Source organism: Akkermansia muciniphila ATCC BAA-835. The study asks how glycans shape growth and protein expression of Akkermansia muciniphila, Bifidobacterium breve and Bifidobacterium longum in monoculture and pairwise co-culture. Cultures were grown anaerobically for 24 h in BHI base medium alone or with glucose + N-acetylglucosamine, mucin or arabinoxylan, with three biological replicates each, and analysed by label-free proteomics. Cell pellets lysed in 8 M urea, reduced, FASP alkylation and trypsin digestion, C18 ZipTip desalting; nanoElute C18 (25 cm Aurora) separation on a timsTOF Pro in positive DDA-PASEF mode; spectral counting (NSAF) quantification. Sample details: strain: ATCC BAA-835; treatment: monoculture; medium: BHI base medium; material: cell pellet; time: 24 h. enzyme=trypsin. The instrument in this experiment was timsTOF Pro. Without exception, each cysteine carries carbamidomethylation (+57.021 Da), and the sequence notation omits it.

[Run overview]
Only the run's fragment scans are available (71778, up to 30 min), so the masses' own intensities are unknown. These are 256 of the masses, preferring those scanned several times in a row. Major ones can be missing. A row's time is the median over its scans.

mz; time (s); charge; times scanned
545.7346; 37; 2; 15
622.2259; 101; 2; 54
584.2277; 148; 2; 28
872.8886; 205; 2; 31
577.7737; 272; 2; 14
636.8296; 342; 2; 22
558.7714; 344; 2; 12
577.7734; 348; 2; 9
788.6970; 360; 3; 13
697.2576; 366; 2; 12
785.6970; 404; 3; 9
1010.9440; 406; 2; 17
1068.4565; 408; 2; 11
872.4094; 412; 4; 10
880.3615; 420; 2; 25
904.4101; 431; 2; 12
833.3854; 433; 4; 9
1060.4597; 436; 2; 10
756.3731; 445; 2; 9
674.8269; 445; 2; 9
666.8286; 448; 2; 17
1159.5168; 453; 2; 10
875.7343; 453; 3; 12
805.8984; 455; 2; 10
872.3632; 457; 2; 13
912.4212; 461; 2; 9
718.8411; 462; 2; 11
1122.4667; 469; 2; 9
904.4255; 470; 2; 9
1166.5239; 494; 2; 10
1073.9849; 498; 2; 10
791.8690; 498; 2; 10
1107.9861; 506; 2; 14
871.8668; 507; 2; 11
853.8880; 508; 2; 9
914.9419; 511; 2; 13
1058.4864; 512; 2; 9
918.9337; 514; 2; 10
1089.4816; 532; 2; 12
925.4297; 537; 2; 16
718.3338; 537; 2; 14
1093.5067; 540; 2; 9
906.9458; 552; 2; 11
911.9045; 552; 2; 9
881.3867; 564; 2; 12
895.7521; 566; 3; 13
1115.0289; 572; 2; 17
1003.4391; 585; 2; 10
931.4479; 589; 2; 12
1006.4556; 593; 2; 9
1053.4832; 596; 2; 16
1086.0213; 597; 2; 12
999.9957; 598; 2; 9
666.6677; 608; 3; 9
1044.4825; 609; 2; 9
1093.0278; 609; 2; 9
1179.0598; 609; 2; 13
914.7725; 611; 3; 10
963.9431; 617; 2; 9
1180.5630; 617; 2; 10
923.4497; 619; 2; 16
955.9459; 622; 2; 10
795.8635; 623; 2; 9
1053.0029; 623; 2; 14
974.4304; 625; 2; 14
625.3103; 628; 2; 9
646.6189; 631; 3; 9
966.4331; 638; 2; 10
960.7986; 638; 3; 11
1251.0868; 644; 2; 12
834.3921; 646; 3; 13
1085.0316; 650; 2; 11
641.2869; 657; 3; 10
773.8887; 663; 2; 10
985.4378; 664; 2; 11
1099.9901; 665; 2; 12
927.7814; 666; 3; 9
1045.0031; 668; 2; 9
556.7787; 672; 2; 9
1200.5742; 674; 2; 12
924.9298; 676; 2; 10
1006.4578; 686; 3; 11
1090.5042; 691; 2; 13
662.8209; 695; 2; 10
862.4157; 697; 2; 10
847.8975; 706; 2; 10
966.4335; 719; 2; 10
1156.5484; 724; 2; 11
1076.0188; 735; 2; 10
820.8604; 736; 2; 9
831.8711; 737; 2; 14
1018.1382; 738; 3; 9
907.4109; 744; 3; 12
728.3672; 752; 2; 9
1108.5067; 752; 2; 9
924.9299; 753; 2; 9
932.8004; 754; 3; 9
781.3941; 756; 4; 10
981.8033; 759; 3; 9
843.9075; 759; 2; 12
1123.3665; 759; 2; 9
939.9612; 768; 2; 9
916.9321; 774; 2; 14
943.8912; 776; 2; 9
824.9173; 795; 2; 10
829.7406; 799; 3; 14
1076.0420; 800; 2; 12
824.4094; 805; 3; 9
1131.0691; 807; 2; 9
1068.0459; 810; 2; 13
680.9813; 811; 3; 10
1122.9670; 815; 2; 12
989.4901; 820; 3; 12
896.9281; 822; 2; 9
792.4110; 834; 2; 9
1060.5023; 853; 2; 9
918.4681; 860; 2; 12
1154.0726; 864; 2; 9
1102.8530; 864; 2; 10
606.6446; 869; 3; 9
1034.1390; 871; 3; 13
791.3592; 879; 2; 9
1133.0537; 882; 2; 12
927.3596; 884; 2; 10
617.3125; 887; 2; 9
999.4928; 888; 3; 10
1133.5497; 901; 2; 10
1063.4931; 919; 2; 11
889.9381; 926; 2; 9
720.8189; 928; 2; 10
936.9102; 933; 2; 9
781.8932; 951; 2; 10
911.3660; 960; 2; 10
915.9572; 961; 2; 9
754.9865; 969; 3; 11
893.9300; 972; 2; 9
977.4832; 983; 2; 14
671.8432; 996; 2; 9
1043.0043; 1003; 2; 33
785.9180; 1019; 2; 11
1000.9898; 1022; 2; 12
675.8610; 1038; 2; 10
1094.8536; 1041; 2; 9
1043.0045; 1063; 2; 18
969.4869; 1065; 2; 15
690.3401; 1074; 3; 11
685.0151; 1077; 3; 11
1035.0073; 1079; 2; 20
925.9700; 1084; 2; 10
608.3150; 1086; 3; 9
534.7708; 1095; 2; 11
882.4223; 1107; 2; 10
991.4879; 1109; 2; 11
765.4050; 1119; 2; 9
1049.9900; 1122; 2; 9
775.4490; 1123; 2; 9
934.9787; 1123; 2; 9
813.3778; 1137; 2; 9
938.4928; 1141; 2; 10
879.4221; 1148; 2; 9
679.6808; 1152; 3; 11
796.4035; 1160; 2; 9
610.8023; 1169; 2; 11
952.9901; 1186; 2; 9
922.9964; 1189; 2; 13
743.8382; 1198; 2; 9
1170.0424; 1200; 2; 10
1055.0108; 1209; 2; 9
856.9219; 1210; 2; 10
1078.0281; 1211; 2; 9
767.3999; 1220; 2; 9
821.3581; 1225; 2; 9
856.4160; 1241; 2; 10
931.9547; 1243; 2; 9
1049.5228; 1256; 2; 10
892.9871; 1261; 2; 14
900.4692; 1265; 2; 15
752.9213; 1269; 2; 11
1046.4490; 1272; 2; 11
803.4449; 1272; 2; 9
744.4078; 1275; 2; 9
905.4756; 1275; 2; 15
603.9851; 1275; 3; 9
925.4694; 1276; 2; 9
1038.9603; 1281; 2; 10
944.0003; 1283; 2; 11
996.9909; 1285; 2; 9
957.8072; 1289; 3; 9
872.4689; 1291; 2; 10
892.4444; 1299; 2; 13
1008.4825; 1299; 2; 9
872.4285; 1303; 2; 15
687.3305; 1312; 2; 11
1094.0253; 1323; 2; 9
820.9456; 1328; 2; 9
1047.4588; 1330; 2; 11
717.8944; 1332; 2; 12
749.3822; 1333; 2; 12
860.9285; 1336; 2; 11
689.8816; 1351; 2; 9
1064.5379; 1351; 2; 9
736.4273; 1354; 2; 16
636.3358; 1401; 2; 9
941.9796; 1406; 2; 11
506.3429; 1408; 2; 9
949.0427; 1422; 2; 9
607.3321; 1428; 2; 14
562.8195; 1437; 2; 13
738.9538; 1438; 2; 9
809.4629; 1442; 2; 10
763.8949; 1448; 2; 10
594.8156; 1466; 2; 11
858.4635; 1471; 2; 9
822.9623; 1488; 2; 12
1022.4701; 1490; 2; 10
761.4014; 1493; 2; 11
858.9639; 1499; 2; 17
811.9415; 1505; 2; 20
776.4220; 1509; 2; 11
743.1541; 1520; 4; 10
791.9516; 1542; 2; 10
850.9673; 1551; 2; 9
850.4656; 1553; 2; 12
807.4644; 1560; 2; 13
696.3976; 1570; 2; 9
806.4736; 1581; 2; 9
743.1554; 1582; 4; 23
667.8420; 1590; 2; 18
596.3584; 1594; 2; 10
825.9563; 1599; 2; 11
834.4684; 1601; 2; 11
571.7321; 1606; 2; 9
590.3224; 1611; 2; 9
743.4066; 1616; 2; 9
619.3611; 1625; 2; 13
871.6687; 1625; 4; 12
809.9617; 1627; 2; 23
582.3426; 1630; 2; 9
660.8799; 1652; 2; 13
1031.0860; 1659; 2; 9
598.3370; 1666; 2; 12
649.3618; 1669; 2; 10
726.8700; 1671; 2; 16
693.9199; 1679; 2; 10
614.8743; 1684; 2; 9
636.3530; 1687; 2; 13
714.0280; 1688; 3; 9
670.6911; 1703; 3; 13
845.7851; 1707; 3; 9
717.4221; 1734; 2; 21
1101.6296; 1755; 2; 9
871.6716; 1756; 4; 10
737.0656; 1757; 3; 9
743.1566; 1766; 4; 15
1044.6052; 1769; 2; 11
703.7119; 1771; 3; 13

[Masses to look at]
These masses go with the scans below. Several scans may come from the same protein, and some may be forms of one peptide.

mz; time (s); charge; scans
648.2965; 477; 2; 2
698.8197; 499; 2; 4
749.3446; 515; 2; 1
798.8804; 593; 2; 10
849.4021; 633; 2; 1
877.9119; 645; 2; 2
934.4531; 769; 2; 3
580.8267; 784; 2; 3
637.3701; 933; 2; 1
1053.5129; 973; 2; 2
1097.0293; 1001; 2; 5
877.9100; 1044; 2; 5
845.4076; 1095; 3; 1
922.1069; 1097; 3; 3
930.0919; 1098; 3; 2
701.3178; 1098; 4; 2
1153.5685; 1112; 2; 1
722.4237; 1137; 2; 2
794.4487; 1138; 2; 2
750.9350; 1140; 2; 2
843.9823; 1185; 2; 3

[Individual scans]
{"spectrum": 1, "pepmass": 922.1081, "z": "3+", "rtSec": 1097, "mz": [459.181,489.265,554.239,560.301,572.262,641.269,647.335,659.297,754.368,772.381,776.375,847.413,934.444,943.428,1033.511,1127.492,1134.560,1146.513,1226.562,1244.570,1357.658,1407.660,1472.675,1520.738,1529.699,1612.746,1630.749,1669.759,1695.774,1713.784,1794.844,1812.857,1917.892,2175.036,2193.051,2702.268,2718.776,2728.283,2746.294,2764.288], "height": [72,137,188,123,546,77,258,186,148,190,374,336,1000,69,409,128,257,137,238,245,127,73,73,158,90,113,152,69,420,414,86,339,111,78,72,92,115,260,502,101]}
Best hit: TEGGNISLGDNSVLDGTTVSAESADLNK, 0.99
Source protein: Outer membrane autotransporter barrel domain protein (Amuc_0687, B2UPY9)
Marked peaks: {"489.265": "y(4)+", "560.301": "y(5)+", "647.335": "y(6)+", "776.375": "y(7)+", "847.413": "y(8)+", "934.444": "y(9)+", "1033.511": "y(10)+", "1134.560": "y(11)+", "1407.660": "y(14)+", "1520.738": "y(15)+", "2193.051": "y(22)+", "459.181": "b(5)+", "572.262": "b(6)+", "659.297": "b(7)+", "772.381": "b(8)+", "1244.570": "b(13)+", "1357.658": "b(14)+", "1472.675": "b(15)+", "1529.699": "b(16)+", "1630.749": "b(17)+", "1917.892": "b(20)+", "2175.036": "y(22)-H2O+", "754.368": "b(8)-H2O+", "1127.492": "b(12)-H2O+", "1226.562": "b(13)-H2O+", "1612.746": "b(17)-H2O+", "1713.784": "b(18)-H2O+", "1812.857": "b(19)-H2O+", "2764.288": "prec+"}

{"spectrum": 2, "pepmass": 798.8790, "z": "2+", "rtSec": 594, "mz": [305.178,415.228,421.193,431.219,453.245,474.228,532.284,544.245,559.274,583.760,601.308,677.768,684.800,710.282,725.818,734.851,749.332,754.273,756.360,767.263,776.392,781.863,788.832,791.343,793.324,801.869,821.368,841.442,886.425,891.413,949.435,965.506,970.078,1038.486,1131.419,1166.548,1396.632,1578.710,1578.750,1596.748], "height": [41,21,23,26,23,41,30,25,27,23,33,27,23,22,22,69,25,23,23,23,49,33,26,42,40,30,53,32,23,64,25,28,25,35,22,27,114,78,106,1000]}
Best hit: VTTEQFDASNAQTGK, 0.99
Source protein: Outer membrane autotransporter barrel domain protein (Amuc_0687, B2UPY9)
Marked peaks: {"305.178": "y(3)+", "776.392": "y(8)+", "891.413": "y(9)+", "1038.486": "y(10)+", "1166.548": "y(11)+", "1396.632": "y(13)+", "749.332": "y(14)++", "431.219": "b(4)+", "559.274": "b(5)+", "821.368": "b(7)+", "415.228": "y(4)-H2O+", "1596.748": "prec+"}

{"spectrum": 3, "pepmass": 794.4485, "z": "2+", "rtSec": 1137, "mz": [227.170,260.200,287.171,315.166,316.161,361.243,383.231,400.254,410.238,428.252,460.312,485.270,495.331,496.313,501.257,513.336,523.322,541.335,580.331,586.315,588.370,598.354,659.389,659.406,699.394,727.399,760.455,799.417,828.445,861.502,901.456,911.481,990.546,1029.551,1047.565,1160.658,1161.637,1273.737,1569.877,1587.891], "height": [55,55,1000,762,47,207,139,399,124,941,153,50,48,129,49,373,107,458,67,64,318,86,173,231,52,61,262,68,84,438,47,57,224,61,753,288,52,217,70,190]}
Best hit: SGGIILGETTAGAVTLK, 0.99
Source protein: Outer membrane autotransporter barrel domain protein (Amuc_0687, B2UPY9)
Marked peaks: {"260.200": "y(2)+", "361.243": "y(3)+", "460.312": "y(4)+", "588.370": "y(6)+", "659.406": "y(7)+", "760.455": "y(8)+", "861.502": "y(9)+", "990.546": "y(10)+", "1047.565": "y(11)+", "1160.658": "y(12)+", "1273.737": "y(13)+", "315.166": "b(4)+", "428.252": "b(5)+", "541.335": "b(6)+", "598.354": "b(7)+", "727.399": "b(8)+", "828.445": "b(9)+", "513.336": "y(5)-H2O+", "1029.551": "y(11)-H2O+", "410.238": "b(5)-H2O+", "523.322": "b(6)-H2O+", "911.481": "b(10)-H2O+", "287.171": "a(4)+", "400.254": "a(5)+", "1587.891": "prec+"}

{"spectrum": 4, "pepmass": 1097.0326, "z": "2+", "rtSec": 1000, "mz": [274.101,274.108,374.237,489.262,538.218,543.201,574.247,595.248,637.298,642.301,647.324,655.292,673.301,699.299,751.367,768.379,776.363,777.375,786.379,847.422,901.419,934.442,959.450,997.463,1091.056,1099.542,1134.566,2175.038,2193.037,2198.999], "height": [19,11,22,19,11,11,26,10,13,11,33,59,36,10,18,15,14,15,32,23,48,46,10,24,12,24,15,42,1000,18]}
Against scan 1, the neutral mass is about 571.25 Da lighter. Shared peaks include that scan's y(4)+, y(6)+, y(7)+, y(8)+, y(9)+ and y(11)+. Moved by the same mass: scan 1's b(15)+ to 901.419 (b(9)+ here).
Best hit: SLGDNSVLDGTTVSAESADLNK, 0.90
Source protein: Outer membrane autotransporter barrel domain protein (Amuc_0687, B2UPY9)
Marked peaks: {"374.237": "y(3)+", "489.262": "y(4)+", "647.324": "y(6)+", "776.363": "y(7)+", "847.422": "y(8)+", "934.442": "y(9)+", "1134.566": "y(11)+", "574.247": "b(6)+", "673.301": "b(7)+", "786.379": "b(8)+", "901.419": "b(9)+", "959.450": "y(19)-H2O++", "655.292": "b(7)-H2O+", "768.379": "b(8)-H2O+", "2193.037": "prec+", "274.101": "int(DGT)"}

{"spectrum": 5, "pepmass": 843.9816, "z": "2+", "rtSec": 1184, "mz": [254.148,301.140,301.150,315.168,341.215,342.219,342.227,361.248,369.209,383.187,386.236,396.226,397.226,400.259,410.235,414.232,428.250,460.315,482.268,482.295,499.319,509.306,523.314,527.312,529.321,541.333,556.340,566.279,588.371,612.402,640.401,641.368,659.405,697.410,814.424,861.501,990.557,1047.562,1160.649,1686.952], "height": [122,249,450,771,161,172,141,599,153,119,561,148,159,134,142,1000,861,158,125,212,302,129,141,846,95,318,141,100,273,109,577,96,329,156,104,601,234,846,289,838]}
Against scan 3, the neutral mass is about 99.07 Da heavier. The peaks in common include that scan's y(3)+, y(4)+, y(6)+, y(7)+, y(9)+, y(10)+, y(11)+ and y(12)+. Shifted by that mass: that scan's b(4)+ to 414.232 (b(5)+ here), b(5)+ to 527.312 (b(6)+ here), b(6)+ to 640.401 (b(7)+ here).
Best hit: VSGGIILGETTAGAVTLK, 0.99
Source protein: Outer membrane autotransporter barrel domain protein (Amuc_0687, B2UPY9)
Marked peaks: {"361.248": "y(3)+", "460.315": "y(4)+", "588.371": "y(6)+", "659.405": "y(7)+", "861.501": "y(9)+", "990.557": "y(10)+", "1047.562": "y(11)+", "1160.649": "y(12)+", "301.150": "b(4)+", "414.232": "b(5)+", "527.312": "b(6)+", "640.401": "b(7)+", "396.226": "b(5)-H2O+", "509.306": "b(6)-H2O+", "386.236": "a(5)+", "499.319": "a(6)+", "612.402": "a(7)+", "1686.952": "prec+", "315.168": "int(SGGI)", "341.215": "int(GGII)"}

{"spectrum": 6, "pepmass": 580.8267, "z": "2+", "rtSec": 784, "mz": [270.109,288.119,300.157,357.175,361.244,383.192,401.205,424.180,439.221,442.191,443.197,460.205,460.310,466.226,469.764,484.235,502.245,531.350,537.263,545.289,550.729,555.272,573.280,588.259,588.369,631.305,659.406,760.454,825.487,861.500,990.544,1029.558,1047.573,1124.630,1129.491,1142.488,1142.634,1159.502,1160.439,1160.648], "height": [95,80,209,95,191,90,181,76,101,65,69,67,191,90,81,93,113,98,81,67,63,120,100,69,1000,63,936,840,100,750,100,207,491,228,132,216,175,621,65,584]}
Compared with scan 3, the neutral mass is about 427.24 Da lighter. The peaks in common include scan 3's y(3)+, y(4)+, y(6)+, y(7)+, y(8)+, y(9)+, y(10)+ and y(11)+. Moved by the same mass: that scan's b(8)+ to 300.157 (b(3)+ here), b(9)+ to 401.205 (b(4)+ here).
Best hit: LGETTAGAVTLK, 0.99
Source protein: Outer membrane autotransporter barrel domain protein (Amuc_0687, B2UPY9)
Marked peaks: {"361.244": "y(3)+", "460.310": "y(4)+", "531.350": "y(5)+", "588.369": "y(6)+", "659.406": "y(7)+", "760.454": "y(8)+", "861.500": "y(9)+", "990.544": "y(10)+", "1047.573": "y(11)+", "300.157": "b(3)+", "401.205": "b(4)+", "502.245": "b(5)+", "573.280": "b(6)+", "1029.558": "y(11)-H2O+", "383.192": "b(4)-H2O+", "484.235": "b(5)-H2O+", "555.272": "b(6)-H2O+", "545.289": "a(6)+", "1160.648": "prec+", "270.109": "int(GET-H2O)", "288.119": "int(GET)"}

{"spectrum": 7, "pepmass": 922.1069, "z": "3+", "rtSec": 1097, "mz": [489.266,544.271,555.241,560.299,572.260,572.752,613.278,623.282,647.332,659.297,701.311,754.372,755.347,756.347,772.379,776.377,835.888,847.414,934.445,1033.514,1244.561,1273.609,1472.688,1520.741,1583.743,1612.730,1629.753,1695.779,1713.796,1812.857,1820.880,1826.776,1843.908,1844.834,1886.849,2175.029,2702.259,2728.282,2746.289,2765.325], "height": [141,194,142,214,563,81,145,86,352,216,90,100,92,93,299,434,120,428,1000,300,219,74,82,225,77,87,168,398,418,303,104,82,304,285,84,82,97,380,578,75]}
Same precursor as scan 1 and at about the same time. The peaks in common include scan 1's y(4)+, y(5)+, y(6)+, y(7)+, y(8)+, y(9)+, y(10)+ and y(15)+.
Best hit: TEGGNISLGDNSVLDGTTVSAESADLNK, 0.90
Source protein: Outer membrane autotransporter barrel domain protein (Amuc_0687, B2UPY9)
Marked peaks: {"489.266": "y(4)+", "560.299": "y(5)+", "647.332": "y(6)+", "776.377": "y(7)+", "847.414": "y(8)+", "934.445": "y(9)+", "1033.514": "y(10)+", "1520.741": "y(15)+", "1820.880": "y(18)+", "572.260": "b(6)+", "659.297": "b(7)+", "772.379": "b(8)+", "1244.561": "b(13)+", "1472.688": "b(15)+", "2175.029": "y(22)-H2O+", "555.241": "b(6)-NH3+", "754.372": "b(8)-H2O+", "755.347": "b(8)-NH3+", "1612.730": "b(17)-H2O+", "1713.796": "b(18)-H2O+", "1812.857": "b(19)-H2O+", "544.271": "a(6)+"}

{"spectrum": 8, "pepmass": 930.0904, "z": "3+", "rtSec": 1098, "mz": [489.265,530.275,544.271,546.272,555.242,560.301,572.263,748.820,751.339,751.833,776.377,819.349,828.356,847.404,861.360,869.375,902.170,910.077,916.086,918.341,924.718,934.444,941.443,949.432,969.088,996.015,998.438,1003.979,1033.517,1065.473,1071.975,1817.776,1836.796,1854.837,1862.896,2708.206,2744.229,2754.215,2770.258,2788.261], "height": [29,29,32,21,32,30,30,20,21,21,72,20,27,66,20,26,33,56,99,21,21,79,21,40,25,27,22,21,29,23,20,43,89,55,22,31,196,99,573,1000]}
Best hit: TEGGNISLGDNSVLDGTTVSAESADLNK and an aluminium ion in place of three protons (+23.958 Da), position not fixed by the fragments, 0.40; alternatively something else, 0.60
Source protein: Outer membrane autotransporter barrel domain protein (Amuc_0687, B2UPY9), if the peptide is right
Marked peaks: {"489.265": "y(4)+", "560.301": "y(5)+", "776.377": "y(7)+", "847.404": "y(8)+", "934.444": "y(9)+", "1033.517": "y(10)+", "1065.473": "y(21)++", "572.263": "b(6)+", "1854.837": "b(19)+", "555.242": "b(6)-NH3+", "1836.796": "b(19)-H2O+", "544.271": "a(6)+", "2788.261": "prec+"}

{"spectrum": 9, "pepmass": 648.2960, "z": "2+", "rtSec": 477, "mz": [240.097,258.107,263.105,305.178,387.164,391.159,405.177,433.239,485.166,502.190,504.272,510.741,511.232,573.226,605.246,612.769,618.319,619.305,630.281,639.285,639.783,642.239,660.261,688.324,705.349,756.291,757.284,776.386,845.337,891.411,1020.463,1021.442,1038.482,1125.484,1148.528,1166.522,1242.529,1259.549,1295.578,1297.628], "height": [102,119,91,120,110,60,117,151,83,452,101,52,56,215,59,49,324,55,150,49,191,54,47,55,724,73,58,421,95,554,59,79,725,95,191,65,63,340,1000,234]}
Against scan 2, this peptide measures about 301.17 Da lighter. Recurring here: that scan's y(3)+, y(8)+, y(9)+ and y(10)+. Moved by the same mass: that scan's b(5)+ to 258.107 (b(2)+ here).
Best hit: EQFDASNAQTGK, 0.99
Source protein: Outer membrane autotransporter barrel domain protein (Amuc_0687, B2UPY9)
Marked peaks: {"305.178": "y(3)+", "433.239": "y(4)+", "504.272": "y(5)+", "618.319": "y(6)+", "705.349": "y(7)+", "776.386": "y(8)+", "891.411": "y(9)+", "1038.482": "y(10)+", "258.107": "b(2)+", "405.177": "b(3)+", "688.324": "y(7)-NH3+", "1020.463": "y(10)-H2O+", "1021.442": "y(10)-NH3+", "510.741": "y(10)-H2O++", "511.232": "y(10)-NH3++", "1148.528": "y(11)-H2O+", "240.097": "b(2)-H2O+", "387.164": "b(3)-H2O+", "502.190": "b(4)-H2O+", "573.226": "b(5)-H2O+", "660.261": "b(6)-H2O+", "845.337": "b(8)-H2O+", "639.285": "prec-H2O++", "639.783": "prec-NH3++", "1295.578": "prec+", "391.159": "int(QFD)"}

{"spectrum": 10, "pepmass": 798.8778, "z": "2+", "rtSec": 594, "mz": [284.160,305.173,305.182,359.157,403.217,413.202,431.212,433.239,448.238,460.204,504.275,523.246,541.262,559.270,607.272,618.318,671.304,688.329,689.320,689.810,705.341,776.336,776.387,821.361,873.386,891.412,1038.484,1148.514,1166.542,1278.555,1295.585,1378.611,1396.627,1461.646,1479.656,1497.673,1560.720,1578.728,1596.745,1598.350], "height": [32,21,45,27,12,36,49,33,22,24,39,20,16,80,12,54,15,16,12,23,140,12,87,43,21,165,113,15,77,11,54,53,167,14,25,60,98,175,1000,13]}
The same precursor as scan 2 and at about the same time. Recurring here: scan 2's b(5)+, b(7)+, y(3)+, y(8)+, y(9)+, y(10)+, y(11)+ and y(13)+.
Best hit: VTTEQFDASNAQTGK, 0.99
Source protein: Outer membrane autotransporter barrel domain protein (Amuc_0687, B2UPY9)
Marked peaks: {"305.182": "y(3)+", "433.239": "y(4)+", "504.275": "y(5)+", "618.318": "y(6)+", "705.341": "y(7)+", "776.387": "y(8)+", "891.412": "y(9)+", "1038.484": "y(10)+", "1166.542": "y(11)+", "1295.585": "y(12)+", "1396.627": "y(13)+", "1497.673": "y(14)+", "431.212": "b(4)+", "559.270": "b(5)+", "821.361": "b(7)+", "1278.555": "y(12)-NH3+", "1378.611": "y(13)-H2O+", "689.810": "y(13)-H2O++", "1479.656": "y(14)-H2O+", "284.160": "b(3)-H2O+", "413.202": "b(4)-H2O+", "541.262": "b(5)-H2O+", "688.329": "b(6)-H2O+", "689.320": "b(6)-NH3+", "403.217": "a(4)+", "1596.745": "prec+", "359.157": "int(TEQ)", "460.204": "int(TTEQ)"}

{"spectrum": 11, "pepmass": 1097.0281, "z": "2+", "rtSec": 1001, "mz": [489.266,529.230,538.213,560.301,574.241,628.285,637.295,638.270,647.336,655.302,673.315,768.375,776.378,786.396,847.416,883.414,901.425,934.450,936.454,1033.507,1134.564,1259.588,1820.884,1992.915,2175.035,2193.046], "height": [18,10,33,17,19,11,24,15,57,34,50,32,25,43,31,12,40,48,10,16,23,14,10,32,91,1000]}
Same precursor as scan 4 and at about the same time. The peaks in common include that scan's b(8)+, b(9)+, y(4)+, y(6)+, y(7)+, y(8)+, y(9)+ and y(11)+.
Best hit: SLGDNSVLDGTTVSAESADLNK, 0.99
Source protein: Outer membrane autotransporter barrel domain protein (Amuc_0687, B2UPY9)
Marked peaks: {"489.266": "y(4)+", "560.301": "y(5)+", "647.336": "y(6)+", "776.378": "y(7)+", "847.416": "y(8)+", "934.450": "y(9)+", "1033.507": "y(10)+", "1134.564": "y(11)+", "1820.884": "y(18)+", "1992.915": "y(20)+", "574.241": "b(6)+", "673.315": "b(7)+", "786.396": "b(8)+", "901.425": "b(9)+", "655.302": "b(7)-H2O+", "768.375": "b(8)-H2O+", "883.414": "b(9)-H2O+", "2193.046": "prec+"}

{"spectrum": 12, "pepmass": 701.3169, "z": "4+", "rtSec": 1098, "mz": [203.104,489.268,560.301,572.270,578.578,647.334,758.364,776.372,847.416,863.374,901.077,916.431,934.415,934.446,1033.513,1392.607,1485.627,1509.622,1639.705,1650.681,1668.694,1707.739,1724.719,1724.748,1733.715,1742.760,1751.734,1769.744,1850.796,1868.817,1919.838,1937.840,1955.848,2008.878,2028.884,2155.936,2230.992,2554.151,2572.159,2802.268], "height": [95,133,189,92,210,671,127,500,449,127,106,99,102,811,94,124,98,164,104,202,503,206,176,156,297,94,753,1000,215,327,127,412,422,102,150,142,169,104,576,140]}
Best hit: TEGGNISLGDNSVLDGTTVSAESADLNK, carrying a calcium ion in place of two protons (+37.947 Da) at an undetermined site, 0.40; alternatively something else, 0.60
Source protein: Outer membrane autotransporter barrel domain protein (Amuc_0687, B2UPY9), if the peptide is right
Marked peaks: {"489.268": "y(4)+", "560.301": "y(5)+", "647.334": "y(6)+", "776.372": "y(7)+", "847.416": "y(8)+", "934.446": "y(9)+", "1033.513": "y(10)+", "2230.992": "y(22)+", "2572.159": "y(26)+", "572.270": "b(6)+", "1668.694": "b(17)+", "1769.744": "b(18)+", "1868.817": "b(19)+", "1955.848": "b(20)+", "2155.936": "b(22)+", "758.364": "y(7)-H2O+", "916.431": "y(9)-H2O+", "2554.151": "y(26)-H2O+", "1650.681": "b(17)-H2O+", "1751.734": "b(18)-H2O+", "1850.796": "b(19)-H2O+", "1937.840": "b(20)-H2O+", "2008.878": "b(21)-H2O+", "203.104": "a(2)+", "2802.268": "prec+"}

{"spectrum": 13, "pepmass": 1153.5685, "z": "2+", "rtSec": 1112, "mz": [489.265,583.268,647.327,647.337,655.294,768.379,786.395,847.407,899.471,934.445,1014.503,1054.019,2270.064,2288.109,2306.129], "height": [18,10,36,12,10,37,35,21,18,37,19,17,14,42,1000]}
Against scan 4, this peptide measures about 113.07 Da heavier. Shared peaks include that scan's y(4)+, y(6)+, y(8)+ and y(9)+. Moved by the same mass: that scan's b(8)+ to 899.471 (b(9)+ here), b(9)+ to 1014.503 (b(10)+ here).
Best hit: ISLGDNSVLDGTTVSAESADLNK, 0.90
Source protein: Outer membrane autotransporter barrel domain protein (Amuc_0687, B2UPY9)
Marked peaks: {"489.265": "y(4)+", "647.337": "y(6)+", "847.407": "y(8)+", "934.445": "y(9)+", "786.395": "b(8)+", "899.471": "b(9)+", "1014.503": "b(10)+", "583.268": "b(6)-NH3+", "768.379": "b(8)-H2O+", "2306.129": "prec+"}

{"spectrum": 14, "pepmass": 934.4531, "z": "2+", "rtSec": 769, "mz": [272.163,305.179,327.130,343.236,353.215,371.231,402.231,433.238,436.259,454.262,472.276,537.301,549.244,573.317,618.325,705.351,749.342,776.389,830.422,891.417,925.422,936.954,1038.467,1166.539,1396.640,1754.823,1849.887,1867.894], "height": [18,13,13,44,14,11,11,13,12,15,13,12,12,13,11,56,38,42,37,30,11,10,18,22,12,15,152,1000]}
Relative to scan 2, the neutral mass is about 271.15 Da heavier. Recurring here: that scan's y(3)+, y(8)+, y(9)+, y(10)+, y(11)+, y(13)+ and y(14)++. Shifted by that mass: that scan's b(5)+ to 830.422 (b(8)+ here).
Best hit: IGTVTTEQFDASNAQTGK, 0.99
Source protein: Outer membrane autotransporter barrel domain protein (Amuc_0687, B2UPY9)
Marked peaks: {"305.179": "y(3)+", "433.238": "y(4)+", "618.325": "y(6)+", "705.351": "y(7)+", "776.389": "y(8)+", "891.417": "y(9)+", "1038.467": "y(10)+", "1166.539": "y(11)+", "1396.640": "y(13)+", "749.342": "y(14)++", "1754.823": "y(17)+", "272.163": "b(3)+", "371.231": "b(4)+", "472.276": "b(5)+", "573.317": "b(6)+", "830.422": "b(8)+", "353.215": "b(4)-H2O+", "454.262": "b(5)-H2O+", "343.236": "a(4)+", "1867.894": "prec+"}

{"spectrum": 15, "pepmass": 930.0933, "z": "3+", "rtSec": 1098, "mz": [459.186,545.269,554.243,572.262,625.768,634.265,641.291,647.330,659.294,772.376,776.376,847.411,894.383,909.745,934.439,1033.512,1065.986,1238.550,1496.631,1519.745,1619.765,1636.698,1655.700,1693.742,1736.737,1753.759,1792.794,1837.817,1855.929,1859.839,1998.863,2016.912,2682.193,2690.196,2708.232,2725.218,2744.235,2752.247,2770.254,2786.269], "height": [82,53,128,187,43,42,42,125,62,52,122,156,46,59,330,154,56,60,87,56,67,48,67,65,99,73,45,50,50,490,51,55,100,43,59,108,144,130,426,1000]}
Best hit: TEGGNISLGDNSVLDGTTVSAESADLNK with an aluminium ion in place of three protons (+23.958 Da) (unlocalised), 0.40; alternatively something else, 0.60
Source protein: Outer membrane autotransporter barrel domain protein (Amuc_0687, B2UPY9), if the peptide is right
Marked peaks: {"647.330": "y(6)+", "776.376": "y(7)+", "847.411": "y(8)+", "934.439": "y(9)+", "1033.512": "y(10)+", "572.262": "b(6)+", "659.294": "b(7)+", "772.376": "b(8)+", "1496.631": "b(15)+", "1998.863": "y(20)-H2O+", "1636.698": "b(17)-H2O+"}

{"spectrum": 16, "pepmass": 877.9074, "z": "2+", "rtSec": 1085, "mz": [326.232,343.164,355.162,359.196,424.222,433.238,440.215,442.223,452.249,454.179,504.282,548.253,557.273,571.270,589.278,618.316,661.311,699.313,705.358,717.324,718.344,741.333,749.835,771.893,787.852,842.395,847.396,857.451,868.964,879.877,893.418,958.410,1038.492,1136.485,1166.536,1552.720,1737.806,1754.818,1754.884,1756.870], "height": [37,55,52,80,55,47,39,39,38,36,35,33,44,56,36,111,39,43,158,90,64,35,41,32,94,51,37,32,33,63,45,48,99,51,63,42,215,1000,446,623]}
Relative to scan 14, the neutral mass is about 113.09 Da lighter. Shared peaks include that scan's y(4)+, y(6)+, y(7)+ and y(11)+.
Best hit: GTVTTEQFDASNAQTGK, 0.90
Source protein: Outer membrane autotransporter barrel domain protein (Amuc_0687, B2UPY9)
Marked peaks: {"433.238": "y(4)+", "504.282": "y(5)+", "618.316": "y(6)+", "705.358": "y(7)+", "1038.492": "y(10)+", "1166.536": "y(11)+", "359.196": "b(4)+", "589.278": "b(6)+", "442.223": "b(5)-H2O+", "571.270": "b(6)-H2O+", "847.396": "b(8)-NH3+", "1754.818": "prec+"}

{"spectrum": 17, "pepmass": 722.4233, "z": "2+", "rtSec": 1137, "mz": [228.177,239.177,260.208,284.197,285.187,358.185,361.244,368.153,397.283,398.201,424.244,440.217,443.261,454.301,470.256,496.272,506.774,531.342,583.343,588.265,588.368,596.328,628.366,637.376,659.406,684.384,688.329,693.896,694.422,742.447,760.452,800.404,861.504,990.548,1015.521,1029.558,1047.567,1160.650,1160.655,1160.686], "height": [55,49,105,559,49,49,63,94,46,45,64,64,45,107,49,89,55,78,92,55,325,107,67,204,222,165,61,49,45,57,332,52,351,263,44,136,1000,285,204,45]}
Against scan 3, this peptide measures about 144.05 Da lighter. The peaks in common include scan 3's y(3)+, y(6)+, y(7)+, y(8)+, y(9)+, y(10)+, y(11)+ and y(12)+. Shifted by that mass: scan 3's b(5)+ to 284.197 (b(3)+ here), b(6)+ to 397.283 (b(4)+ here), b(7)+ to 454.301 (b(5)+ here), b(8)+ to 583.343 (b(6)+ here), b(9)+ to 684.384 (b(7)+ here).
Best hit: GIILGETTAGAVTLK, 0.99
Source protein: Outer membrane autotransporter barrel domain protein (Amuc_0687, B2UPY9)
Marked peaks: {"361.244": "y(3)+", "531.342": "y(5)+", "588.368": "y(6)+", "659.406": "y(7)+", "760.452": "y(8)+", "861.504": "y(9)+", "990.548": "y(10)+", "1047.567": "y(11)+", "1160.650": "y(12)+", "637.376": "y(13)++", "284.197": "b(3)+", "397.283": "b(4)+", "454.301": "b(5)+", "583.343": "b(6)+", "684.384": "b(7)+", "742.447": "y(8)-H2O+", "1029.558": "y(11)-H2O+", "628.366": "y(13)-H2O++"}

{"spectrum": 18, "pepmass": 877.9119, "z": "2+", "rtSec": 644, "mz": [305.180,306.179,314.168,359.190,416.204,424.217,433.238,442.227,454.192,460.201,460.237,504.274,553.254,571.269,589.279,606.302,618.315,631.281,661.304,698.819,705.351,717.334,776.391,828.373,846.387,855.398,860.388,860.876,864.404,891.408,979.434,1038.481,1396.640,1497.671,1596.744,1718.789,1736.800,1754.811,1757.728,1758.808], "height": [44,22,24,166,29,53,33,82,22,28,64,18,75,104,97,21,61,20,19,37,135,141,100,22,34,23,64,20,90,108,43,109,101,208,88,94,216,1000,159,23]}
The same precursor as scan 16, but 7 min earlier. The peaks in common include that scan's b(4)+, b(6)+, y(4)+, y(5)+, y(6)+, y(7)+ and y(10)+.
Best hit: GTVTTEQFDASNAQTGK, 0.99
Source protein: Outer membrane autotransporter barrel domain protein (Amuc_0687, B2UPY9)
Marked peaks: {"305.180": "y(3)+", "433.238": "y(4)+", "504.274": "y(5)+", "618.315": "y(6)+", "705.351": "y(7)+", "776.391": "y(8)+", "891.408": "y(9)+", "1038.481": "y(10)+", "1396.640": "y(13)+", "698.819": "y(13)++", "1497.671": "y(14)+", "1596.744": "y(15)+", "359.190": "b(4)+", "460.237": "b(5)+", "589.279": "b(6)+", "717.334": "b(7)+", "864.404": "b(8)+", "979.434": "b(9)+", "416.204": "y(4)-NH3+", "442.227": "b(5)-H2O+", "571.269": "b(6)-H2O+", "846.387": "b(8)-H2O+", "1754.811": "prec+", "460.201": "int(TTEQ)"}

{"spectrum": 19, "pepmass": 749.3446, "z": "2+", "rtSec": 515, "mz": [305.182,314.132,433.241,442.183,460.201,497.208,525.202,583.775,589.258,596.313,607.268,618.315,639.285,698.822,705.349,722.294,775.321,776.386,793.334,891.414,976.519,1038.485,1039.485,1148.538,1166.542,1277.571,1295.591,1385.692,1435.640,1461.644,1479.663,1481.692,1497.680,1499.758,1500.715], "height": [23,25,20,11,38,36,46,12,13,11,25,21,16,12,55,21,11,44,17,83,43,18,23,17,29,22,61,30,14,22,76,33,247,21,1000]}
Against scan 10, the neutral mass is about 99.07 Da lighter. The peaks in common include scan 10's y(4)+, y(6)+, y(7)+, y(8)+, y(9)+, y(10)+, y(11)+ and y(12)+. Shifted by that mass: scan 10's b(5)+ to 460.201 (b(4)+ here), b(7)+ to 722.294 (b(6)+ here).
Best hit: TTEQFDASNAQTGK, 0.99
Source protein: Outer membrane autotransporter barrel domain protein (Amuc_0687, B2UPY9)
Marked peaks: {"305.182": "y(3)+", "433.241": "y(4)+", "618.315": "y(6)+", "705.349": "y(7)+", "776.386": "y(8)+", "891.414": "y(9)+", "1038.485": "y(10)+", "1166.542": "y(11)+", "583.775": "y(11)++", "1295.591": "y(12)+", "698.822": "y(13)++", "460.201": "b(4)+", "607.268": "b(5)+", "722.294": "b(6)+", "793.334": "b(7)+", "1148.538": "y(11)-H2O+", "1277.571": "y(12)-H2O+", "639.285": "y(12)-H2O++", "314.132": "b(3)-H2O+", "589.258": "b(5)-H2O+", "775.321": "b(7)-H2O+", "1497.680": "prec+", "1039.485": "y(10)+ iso1"}

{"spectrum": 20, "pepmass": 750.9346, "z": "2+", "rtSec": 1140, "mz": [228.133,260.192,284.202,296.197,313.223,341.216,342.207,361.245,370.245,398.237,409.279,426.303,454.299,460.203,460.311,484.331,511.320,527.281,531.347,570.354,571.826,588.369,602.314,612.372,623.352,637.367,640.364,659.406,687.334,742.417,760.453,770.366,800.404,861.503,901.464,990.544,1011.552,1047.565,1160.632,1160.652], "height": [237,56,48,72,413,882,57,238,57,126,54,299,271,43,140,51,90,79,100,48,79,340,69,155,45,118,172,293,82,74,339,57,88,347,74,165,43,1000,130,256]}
Compared with scan 17, this peptide measures about 57.02 Da heavier. Recurring here: that scan's y(6)+, y(7)+, y(8)+, y(9)+, y(10)+, y(11)+, y(12)+ and y(13)++. Moved by the same mass: scan 17's b(3)+ to 341.216 (b(4)+ here), b(4)+ to 454.299 (b(5)+ here), b(5)+ to 511.320 (b(6)+ here), b(6)+ to 640.364 (b(7)+ here).
Best hit: GGIILGETTAGAVTLK, 0.99
Source protein: Outer membrane autotransporter barrel domain protein (Amuc_0687, B2UPY9)
Marked peaks: {"260.192": "y(2)+", "361.245": "y(3)+", "460.311": "y(4)+", "531.347": "y(5)+", "588.369": "y(6)+", "659.406": "y(7)+", "760.453": "y(8)+", "861.503": "y(9)+", "990.544": "y(10)+", "1047.565": "y(11)+", "1160.652": "y(12)+", "637.367": "y(13)++", "228.133": "b(3)+", "341.216": "b(4)+", "454.299": "b(5)+", "511.320": "b(6)+", "640.364": "b(7)+", "570.354": "y(6)-H2O+", "571.826": "y(12)-H2O++", "313.223": "a(4)+", "426.303": "a(5)+", "612.372": "a(7)+", "742.417": "prec-NH3++"}

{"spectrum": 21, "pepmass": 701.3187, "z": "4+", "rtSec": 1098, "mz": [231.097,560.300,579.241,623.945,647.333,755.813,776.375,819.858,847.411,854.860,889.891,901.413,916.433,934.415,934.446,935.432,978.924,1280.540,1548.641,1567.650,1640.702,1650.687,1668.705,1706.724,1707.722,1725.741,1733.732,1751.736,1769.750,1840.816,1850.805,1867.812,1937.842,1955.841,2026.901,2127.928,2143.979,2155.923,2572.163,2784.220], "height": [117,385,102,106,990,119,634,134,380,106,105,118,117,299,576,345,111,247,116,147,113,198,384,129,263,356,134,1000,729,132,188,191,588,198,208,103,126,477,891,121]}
Best hit: TEGGNISLGDNSVLDGTTVSAESADLNK, carrying a calcium ion in place of two protons (+37.947 Da) at an undetermined site, 0.40; alternatively something else, 0.60
Source protein: Outer membrane autotransporter barrel domain protein (Amuc_0687, B2UPY9), if the peptide is right
Marked peaks: {"560.300": "y(5)+", "647.333": "y(6)+", "776.375": "y(7)+", "847.411": "y(8)+", "934.446": "y(9)+", "2143.979": "y(21)+", "2572.163": "y(26)+", "231.097": "b(2)+", "1567.650": "b(16)+", "1668.705": "b(17)+", "1769.750": "b(18)+", "1955.841": "b(20)+", "2026.901": "b(21)+", "2155.923": "b(22)+", "916.433": "y(9)-H2O+", "1840.816": "y(18)-H2O+", "978.924": "y(19)-NH3++", "1650.687": "b(17)-H2O+", "1751.736": "b(18)-H2O+", "1850.805": "b(19)-H2O+", "1937.842": "b(20)-H2O+", "1640.702": "a(17)+", "2127.928": "a(22)+"}

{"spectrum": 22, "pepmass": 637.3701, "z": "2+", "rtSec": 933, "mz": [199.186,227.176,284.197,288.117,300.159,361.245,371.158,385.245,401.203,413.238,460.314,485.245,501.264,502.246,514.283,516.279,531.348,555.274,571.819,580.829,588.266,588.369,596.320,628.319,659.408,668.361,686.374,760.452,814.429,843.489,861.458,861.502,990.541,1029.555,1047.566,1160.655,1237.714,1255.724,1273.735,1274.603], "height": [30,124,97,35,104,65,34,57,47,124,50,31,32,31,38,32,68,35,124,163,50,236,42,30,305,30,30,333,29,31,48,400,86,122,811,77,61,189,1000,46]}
Against scan 6, this peptide measures about 113.09 Da heavier. Shared peaks include scan 6's y(4)+, y(5)+, y(6)+, y(7)+, y(8)+, y(9)+, y(10)+ and y(11)+. Shifted by that mass: that scan's b(3)+ to 413.238 (b(4)+ here), b(4)+ to 514.283 (b(5)+ here), b(6)+ to 686.374 (b(7)+ here).
Best hit: ILGETTAGAVTLK, 0.99
Source protein: Outer membrane autotransporter barrel domain protein (Amuc_0687, B2UPY9)
Marked peaks: {"361.245": "y(3)+", "460.314": "y(4)+", "531.348": "y(5)+", "588.369": "y(6)+", "659.408": "y(7)+", "760.452": "y(8)+", "861.502": "y(9)+", "990.541": "y(10)+", "1047.566": "y(11)+", "1160.655": "y(12)+", "580.829": "y(12)++", "227.176": "b(2)+", "284.197": "b(3)+", "413.238": "b(4)+", "514.283": "b(5)+", "686.374": "b(7)+", "814.429": "b(9)+", "843.489": "y(9)-H2O+", "1029.555": "y(11)-H2O+", "571.819": "y(12)-H2O++", "668.361": "b(7)-H2O+", "385.245": "a(4)+", "1273.735": "prec+", "288.117": "int(GET)", "401.203": "int(LGET)"}

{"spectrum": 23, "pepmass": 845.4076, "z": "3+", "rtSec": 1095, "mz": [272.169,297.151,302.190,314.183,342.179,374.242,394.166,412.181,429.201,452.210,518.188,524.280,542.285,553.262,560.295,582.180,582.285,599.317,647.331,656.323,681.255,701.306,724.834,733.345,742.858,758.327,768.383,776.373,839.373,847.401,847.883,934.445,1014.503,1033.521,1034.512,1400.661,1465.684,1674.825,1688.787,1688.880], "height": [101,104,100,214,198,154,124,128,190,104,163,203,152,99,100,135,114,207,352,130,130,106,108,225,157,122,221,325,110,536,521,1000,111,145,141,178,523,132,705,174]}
Compared with scan 13, the neutral mass is about 228.08 Da heavier. The peaks in common include that scan's y(6)+, y(8)+ and y(9)+.
Best hit: GGNISLGDNSVLDGTTVSAESADLNK, 0.99
Source protein: Outer membrane autotransporter barrel domain protein (Amuc_0687, B2UPY9)
Marked peaks: {"374.242": "y(3)+", "560.295": "y(5)+", "647.331": "y(6)+", "776.373": "y(7)+", "847.401": "y(8)+", "934.445": "y(9)+", "1033.521": "y(10)+", "342.179": "b(4)+", "429.201": "b(5)+", "542.285": "b(6)+", "599.317": "b(7)+", "1014.503": "b(11)+", "1400.661": "b(15)+", "412.181": "b(5)-NH3+", "524.280": "b(6)-H2O+", "582.285": "b(7)-NH3+", "314.183": "a(4)+"}

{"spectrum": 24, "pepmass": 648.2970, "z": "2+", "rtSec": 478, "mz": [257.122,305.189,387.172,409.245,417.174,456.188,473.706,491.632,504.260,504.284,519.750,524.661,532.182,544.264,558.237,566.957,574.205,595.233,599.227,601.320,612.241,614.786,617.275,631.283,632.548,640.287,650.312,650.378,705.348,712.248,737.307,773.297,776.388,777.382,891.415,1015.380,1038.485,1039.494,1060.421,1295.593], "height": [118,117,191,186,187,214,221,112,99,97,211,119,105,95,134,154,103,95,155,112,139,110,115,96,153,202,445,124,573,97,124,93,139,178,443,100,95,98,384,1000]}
The same precursor as scan 9 and at about the same time. The peaks in common include scan 9's y(5)+, y(7)+, y(8)+, y(9)+ and y(10)+.
Best hit: EQFDASNAQTGK, 0.90
Source protein: Outer membrane autotransporter barrel domain protein (Amuc_0687, B2UPY9)
Marked peaks: {"504.284": "y(5)+", "705.348": "y(7)+", "776.388": "y(8)+", "891.415": "y(9)+", "1038.485": "y(10)+", "519.750": "y(10)++", "387.172": "b(3)-H2O+", "574.205": "b(5)-NH3+", "1295.593": "prec+", "1039.494": "y(10)+ iso1"}

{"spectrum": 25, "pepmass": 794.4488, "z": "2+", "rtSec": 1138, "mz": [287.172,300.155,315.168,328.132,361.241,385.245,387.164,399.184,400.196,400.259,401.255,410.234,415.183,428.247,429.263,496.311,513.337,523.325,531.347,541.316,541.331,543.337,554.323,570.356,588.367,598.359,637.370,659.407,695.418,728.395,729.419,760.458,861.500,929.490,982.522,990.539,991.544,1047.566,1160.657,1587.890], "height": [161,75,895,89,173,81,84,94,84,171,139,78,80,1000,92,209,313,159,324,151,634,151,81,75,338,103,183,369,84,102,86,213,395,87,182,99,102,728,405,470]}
Same precursor as scan 3 and at about the same time. Shared peaks include that scan's y(3)+, y(6)+, y(7)+, y(8)+, y(9)+, y(10)+, y(11)+ and y(12)+.
Best hit: SGGIILGETTAGAVTLK, 0.99
Source protein: Outer membrane autotransporter barrel domain protein (Amuc_0687, B2UPY9)
Marked peaks: {"361.241": "y(3)+", "531.347": "y(5)+", "588.367": "y(6)+", "659.407": "y(7)+", "760.458": "y(8)+", "861.500": "y(9)+", "990.539": "y(10)+", "1047.566": "y(11)+", "1160.657": "y(12)+", "637.370": "y(13)++", "315.168": "b(4)+", "428.247": "b(5)+", "541.331": "b(6)+", "598.359": "b(7)+", "929.490": "b(10)+", "513.337": "y(5)-H2O+", "570.356": "y(6)-H2O+", "410.234": "b(5)-H2O+", "523.325": "b(6)-H2O+", "982.522": "b(11)-H2O+", "287.172": "a(4)+", "1587.890": "prec+", "300.155": "int(LGE)", "385.245": "int(AVTL)", "991.544": "y(10)+ iso1"}

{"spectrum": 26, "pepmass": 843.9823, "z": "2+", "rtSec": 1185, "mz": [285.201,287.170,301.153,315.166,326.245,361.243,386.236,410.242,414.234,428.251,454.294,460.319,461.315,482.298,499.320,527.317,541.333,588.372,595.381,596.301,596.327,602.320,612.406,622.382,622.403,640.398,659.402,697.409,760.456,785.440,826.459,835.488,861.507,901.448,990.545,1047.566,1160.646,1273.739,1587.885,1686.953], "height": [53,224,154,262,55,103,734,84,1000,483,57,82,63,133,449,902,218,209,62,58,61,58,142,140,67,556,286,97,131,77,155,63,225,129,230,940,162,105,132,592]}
The same precursor as scan 5 and at about the same time. Shared peaks include that scan's y(3)+, y(4)+, y(6)+, y(7)+, y(9)+, y(10)+, y(11)+ and y(12)+.
Best hit: VSGGIILGETTAGAVTLK, 0.99
Source protein: Outer membrane autotransporter barrel domain protein (Amuc_0687, B2UPY9)
Marked peaks: {"361.243": "y(3)+", "460.319": "y(4)+", "588.372": "y(6)+", "659.402": "y(7)+", "760.456": "y(8)+", "861.507": "y(9)+", "990.545": "y(10)+", "1047.566": "y(11)+", "1160.646": "y(12)+", "1273.739": "y(13)+", "1587.885": "y(17)+", "301.153": "b(4)+", "414.234": "b(5)+", "527.317": "b(6)+", "640.398": "b(7)+", "826.459": "b(9)+", "785.440": "y(17)-H2O++", "622.403": "b(7)-H2O+", "386.236": "a(5)+", "499.320": "a(6)+", "612.406": "a(7)+", "835.488": "prec-NH3++", "1686.953": "prec+", "315.166": "int(SGGI)"}

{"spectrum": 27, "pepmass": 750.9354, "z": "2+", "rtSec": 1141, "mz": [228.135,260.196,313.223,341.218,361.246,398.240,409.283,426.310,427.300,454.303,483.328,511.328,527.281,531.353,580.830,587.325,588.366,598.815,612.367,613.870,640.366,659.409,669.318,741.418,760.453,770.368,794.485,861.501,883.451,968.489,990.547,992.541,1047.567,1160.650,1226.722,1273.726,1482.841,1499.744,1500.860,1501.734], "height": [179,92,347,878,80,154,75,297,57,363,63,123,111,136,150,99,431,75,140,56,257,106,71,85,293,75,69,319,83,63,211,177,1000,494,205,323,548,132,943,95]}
Same precursor as scan 20 and at about the same time. Recurring here: scan 20's y(5)+, y(6)+, y(7)+, y(8)+, y(9)+, y(10)+, y(11)+ and y(12)+.
Best hit: GGIILGETTAGAVTLK, 0.99
Source protein: Outer membrane autotransporter barrel domain protein (Amuc_0687, B2UPY9)
Marked peaks: {"260.196": "y(2)+", "361.246": "y(3)+", "531.353": "y(5)+", "588.366": "y(6)+", "659.409": "y(7)+", "760.453": "y(8)+", "861.501": "y(9)+", "990.547": "y(10)+", "1047.567": "y(11)+", "1160.650": "y(12)+", "580.830": "y(12)++", "1273.726": "y(13)+", "228.135": "b(3)+", "341.218": "b(4)+", "454.303": "b(5)+", "511.328": "b(6)+", "640.366": "b(7)+", "741.418": "b(8)+", "313.223": "a(4)+", "426.310": "a(5)+", "483.328": "a(6)+", "612.367": "a(7)+", "1500.860": "prec+"}

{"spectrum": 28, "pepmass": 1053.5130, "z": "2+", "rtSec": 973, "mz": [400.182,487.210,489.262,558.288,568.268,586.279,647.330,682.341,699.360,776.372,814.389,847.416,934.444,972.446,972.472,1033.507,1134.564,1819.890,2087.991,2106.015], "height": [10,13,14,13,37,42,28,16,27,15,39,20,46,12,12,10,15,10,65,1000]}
Compared with scan 11, this peptide measures about 87.03 Da lighter. The peaks in common include that scan's y(4)+, y(6)+, y(7)+, y(8)+, y(9)+, y(10)+ and y(11)+. Moved by the same mass: that scan's b(6)+ to 487.210 (b(5)+ here), b(7)+ to 586.279 (b(6)+ here), b(8)+ to 699.360 (b(7)+ here), b(9)+ to 814.389 (b(8)+ here).
Best hit: LGDNSVLDGTTVSAESADLNK, 0.99
Source protein: Outer membrane autotransporter barrel domain protein (Amuc_0687, B2UPY9)
Marked peaks: {"489.262": "y(4)+", "647.330": "y(6)+", "776.372": "y(7)+", "847.416": "y(8)+", "934.444": "y(9)+", "1033.507": "y(10)+", "1134.564": "y(11)+", "400.182": "b(4)+", "487.210": "b(5)+", "586.279": "b(6)+", "699.360": "b(7)+", "814.389": "b(8)+", "972.472": "b(10)+", "568.268": "b(6)-H2O+", "682.341": "b(7)-NH3+", "558.288": "a(6)+", "2106.015": "prec+"}

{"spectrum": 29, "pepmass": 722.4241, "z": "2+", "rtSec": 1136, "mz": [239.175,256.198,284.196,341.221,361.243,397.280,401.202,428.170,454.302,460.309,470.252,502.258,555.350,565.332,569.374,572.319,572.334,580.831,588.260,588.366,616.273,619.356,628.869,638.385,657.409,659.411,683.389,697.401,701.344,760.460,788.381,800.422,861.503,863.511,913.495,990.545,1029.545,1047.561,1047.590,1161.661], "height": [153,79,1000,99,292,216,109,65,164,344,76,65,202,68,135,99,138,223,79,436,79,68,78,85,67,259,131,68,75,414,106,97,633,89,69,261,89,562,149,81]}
Same precursor as scan 17 and at about the same time. Shared peaks include scan 17's b(5)+, y(3)+, y(6)+, y(7)+, y(8)+, y(9)+, y(10)+ and y(11)+.
Best hit: GIILGETTAGAVTLK, 0.99
Source protein: Outer membrane autotransporter barrel domain protein (Amuc_0687, B2UPY9)
Marked peaks: {"361.243": "y(3)+", "460.309": "y(4)+", "588.366": "y(6)+", "659.411": "y(7)+", "760.460": "y(8)+", "861.503": "y(9)+", "990.545": "y(10)+", "1047.561": "y(11)+", "580.831": "y(12)++", "284.196": "b(3)+", "397.280": "b(4)+", "454.302": "b(5)+", "913.495": "b(10)+", "1029.545": "y(11)-H2O+", "572.319": "y(12)-NH3++", "565.332": "b(6)-H2O+", "256.198": "a(3)+", "401.202": "int(LGET)"}

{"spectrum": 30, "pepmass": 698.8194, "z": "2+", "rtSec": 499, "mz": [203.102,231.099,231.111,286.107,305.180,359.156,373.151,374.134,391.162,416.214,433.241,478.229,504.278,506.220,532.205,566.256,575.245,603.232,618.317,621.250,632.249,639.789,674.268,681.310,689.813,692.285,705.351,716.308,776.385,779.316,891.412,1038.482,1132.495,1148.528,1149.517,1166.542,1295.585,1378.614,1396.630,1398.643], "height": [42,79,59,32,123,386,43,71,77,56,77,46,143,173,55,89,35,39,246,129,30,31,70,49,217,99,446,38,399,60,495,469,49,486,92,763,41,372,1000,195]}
Against scan 24, the neutral mass is about 101.04 Da heavier. Shared peaks include scan 24's y(5)+, y(7)+, y(8)+, y(9)+ and y(10)+.
Best hit: TEQFDASNAQTGK, 0.99
Source protein: Outer membrane autotransporter barrel domain protein (Amuc_0687, B2UPY9)
Marked peaks: {"305.180": "y(3)+", "433.241": "y(4)+", "504.278": "y(5)+", "618.317": "y(6)+", "705.351": "y(7)+", "776.385": "y(8)+", "891.412": "y(9)+", "1038.482": "y(10)+", "1166.542": "y(11)+", "1295.585": "y(12)+", "231.099": "b(2)+", "359.156": "b(3)+", "506.220": "b(4)+", "621.250": "b(5)+", "692.285": "b(6)+", "779.316": "b(7)+", "416.214": "y(4)-NH3+", "1148.528": "y(11)-H2O+", "1149.517": "y(11)-NH3+", "639.789": "y(12)-NH3++", "603.232": "b(5)-H2O+", "674.268": "b(6)-H2O+", "203.102": "a(2)+", "478.229": "a(4)+", "689.813": "prec-H2O++", "1396.630": "prec+", "391.162": "int(QFD)"}

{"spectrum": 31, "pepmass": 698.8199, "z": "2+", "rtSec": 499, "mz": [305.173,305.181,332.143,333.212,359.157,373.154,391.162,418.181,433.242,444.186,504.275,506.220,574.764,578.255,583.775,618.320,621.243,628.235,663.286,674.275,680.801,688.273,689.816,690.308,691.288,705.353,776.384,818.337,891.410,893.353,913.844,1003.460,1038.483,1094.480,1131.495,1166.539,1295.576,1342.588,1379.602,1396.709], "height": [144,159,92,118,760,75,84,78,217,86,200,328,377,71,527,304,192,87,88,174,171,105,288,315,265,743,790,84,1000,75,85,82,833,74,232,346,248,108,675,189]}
Same precursor as scan 30 and at about the same time. Recurring here: that scan's y(5)+, y(6)+, y(7)+, y(8)+, y(9)+, y(10)+, y(11)+ and y(12)+.
Best hit: TEQFDASNAQTGK, 0.99
Source protein: Outer membrane autotransporter barrel domain protein (Amuc_0687, B2UPY9)
Marked peaks: {"305.181": "y(3)+", "433.242": "y(4)+", "504.275": "y(5)+", "618.320": "y(6)+", "705.353": "y(7)+", "776.384": "y(8)+", "891.410": "y(9)+", "1038.483": "y(10)+", "1166.539": "y(11)+", "583.775": "y(11)++", "1295.576": "y(12)+", "359.157": "b(3)+", "506.220": "b(4)+", "621.243": "b(5)+", "893.353": "b(8)+", "574.764": "y(11)-H2O++", "674.275": "b(6)-H2O+", "689.816": "prec-H2O++", "690.308": "prec-NH3++", "391.162": "int(QFD)"}

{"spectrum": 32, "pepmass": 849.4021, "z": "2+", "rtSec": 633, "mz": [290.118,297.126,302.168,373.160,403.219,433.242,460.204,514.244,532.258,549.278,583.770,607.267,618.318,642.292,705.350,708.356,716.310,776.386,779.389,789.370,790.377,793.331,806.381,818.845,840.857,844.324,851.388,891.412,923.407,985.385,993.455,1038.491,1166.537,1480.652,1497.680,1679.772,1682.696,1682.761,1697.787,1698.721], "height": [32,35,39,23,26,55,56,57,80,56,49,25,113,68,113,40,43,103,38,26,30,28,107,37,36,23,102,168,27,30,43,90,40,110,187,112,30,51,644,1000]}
Compared with scan 16, the neutral mass is about 57.01 Da lighter. Recurring here: that scan's y(4)+, y(6)+, y(7)+, y(10)+ and y(11)+. Moved by the same mass: scan 16's b(6)+ to 532.258 (b(5)+ here).
Best hit: TVTTEQFDASNAQTGK, 0.99
Source protein: Outer membrane autotransporter barrel domain protein (Amuc_0687, B2UPY9)
Marked peaks: {"433.242": "y(4)+", "618.318": "y(6)+", "705.350": "y(7)+", "776.386": "y(8)+", "891.412": "y(9)+", "1038.491": "y(10)+", "1166.537": "y(11)+", "583.770": "y(11)++", "1497.680": "y(14)+", "302.168": "b(3)+", "403.219": "b(4)+", "532.258": "b(5)+", "993.455": "b(9)+", "1480.652": "y(14)-NH3+", "514.244": "b(5)-H2O+", "789.370": "b(7)-H2O+", "1697.787": "prec+", "460.204": "int(TTEQ)"}

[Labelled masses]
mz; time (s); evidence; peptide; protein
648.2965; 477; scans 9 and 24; EQFDASNAQTGK; Outer membrane autotransporter barrel domain protein (B2UPY9)
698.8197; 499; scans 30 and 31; TEQFDASNAQTGK; Outer membrane autotransporter barrel domain protein (B2UPY9)
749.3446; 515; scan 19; TTEQFDASNAQTGK; Outer membrane autotransporter barrel domain protein (B2UPY9)
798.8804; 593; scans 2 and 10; VTTEQFDASNAQTGK; Outer membrane autotransporter barrel domain protein (B2UPY9)
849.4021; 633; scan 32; TVTTEQFDASNAQTGK; Outer membrane autotransporter barrel domain protein (B2UPY9)
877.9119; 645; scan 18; GTVTTEQFDASNAQTGK; Outer membrane autotransporter barrel domain protein (B2UPY9)
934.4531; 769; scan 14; IGTVTTEQFDASNAQTGK; Outer membrane autotransporter barrel domain protein (B2UPY9)
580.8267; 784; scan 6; LGETTAGAVTLK; Outer membrane autotransporter barrel domain protein (B2UPY9)
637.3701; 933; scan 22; ILGETTAGAVTLK; Outer membrane autotransporter barrel domain protein (B2UPY9)
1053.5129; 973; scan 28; LGDNSVLDGTTVSAESADLNK; Outer membrane autotransporter barrel domain protein (B2UPY9)
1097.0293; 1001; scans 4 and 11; SLGDNSVLDGTTVSAESADLNK; Outer membrane autotransporter barrel domain protein (B2UPY9)
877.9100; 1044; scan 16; GTVTTEQFDASNAQTGK; Outer membrane autotransporter barrel domain protein (B2UPY9)
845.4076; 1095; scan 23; GGNISLGDNSVLDGTTVSAESADLNK; Outer membrane autotransporter barrel domain protein (B2UPY9)
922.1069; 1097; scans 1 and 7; TEGGNISLGDNSVLDGTTVSAESADLNK; Outer membrane autotransporter barrel domain protein (B2UPY9)
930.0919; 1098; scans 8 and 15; TEGGNISLGDNSVLDGTTVSAESADLNK + an aluminium ion in place of three protons (+23.958 Da) (site open) (only a guess); Outer membrane autotransporter barrel domain protein (B2UPY9), if the peptide is right
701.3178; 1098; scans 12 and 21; TEGGNISLGDNSVLDGTTVSAESADLNK, carrying a calcium ion in place of two protons (+37.947 Da) at an undetermined site (only a guess); Outer membrane autotransporter barrel domain protein (B2UPY9), if the peptide is right
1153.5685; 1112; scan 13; ISLGDNSVLDGTTVSAESADLNK; Outer membrane autotransporter barrel domain protein (B2UPY9)
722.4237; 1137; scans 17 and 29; GIILGETTAGAVTLK; Outer membrane autotransporter barrel domain protein (B2UPY9)
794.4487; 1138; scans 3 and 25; SGGIILGETTAGAVTLK; Outer membrane autotransporter barrel domain protein (B2UPY9)
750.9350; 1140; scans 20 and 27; GGIILGETTAGAVTLK; Outer membrane autotransporter barrel domain protein (B2UPY9)
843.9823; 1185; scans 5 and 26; VSGGIILGETTAGAVTLK; Outer membrane autotransporter barrel domain protein (B2UPY9)

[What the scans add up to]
- Scans 1, 2, 3, 4, 5, 6, 7, 9, 10, 11, 13, 14, 16, 17, 18, 19, 20, 22, 23, 24, 25, 26, 27, 28, 29, 30, 31 and 32: 18 peptides of Outer membrane autotransporter barrel domain protein (Amuc_0687, B2UPY9). These scans cover residues 243-260 and 270-315 of its 1044 residues. Scans 8, 12, 15 and 21 may belong here too.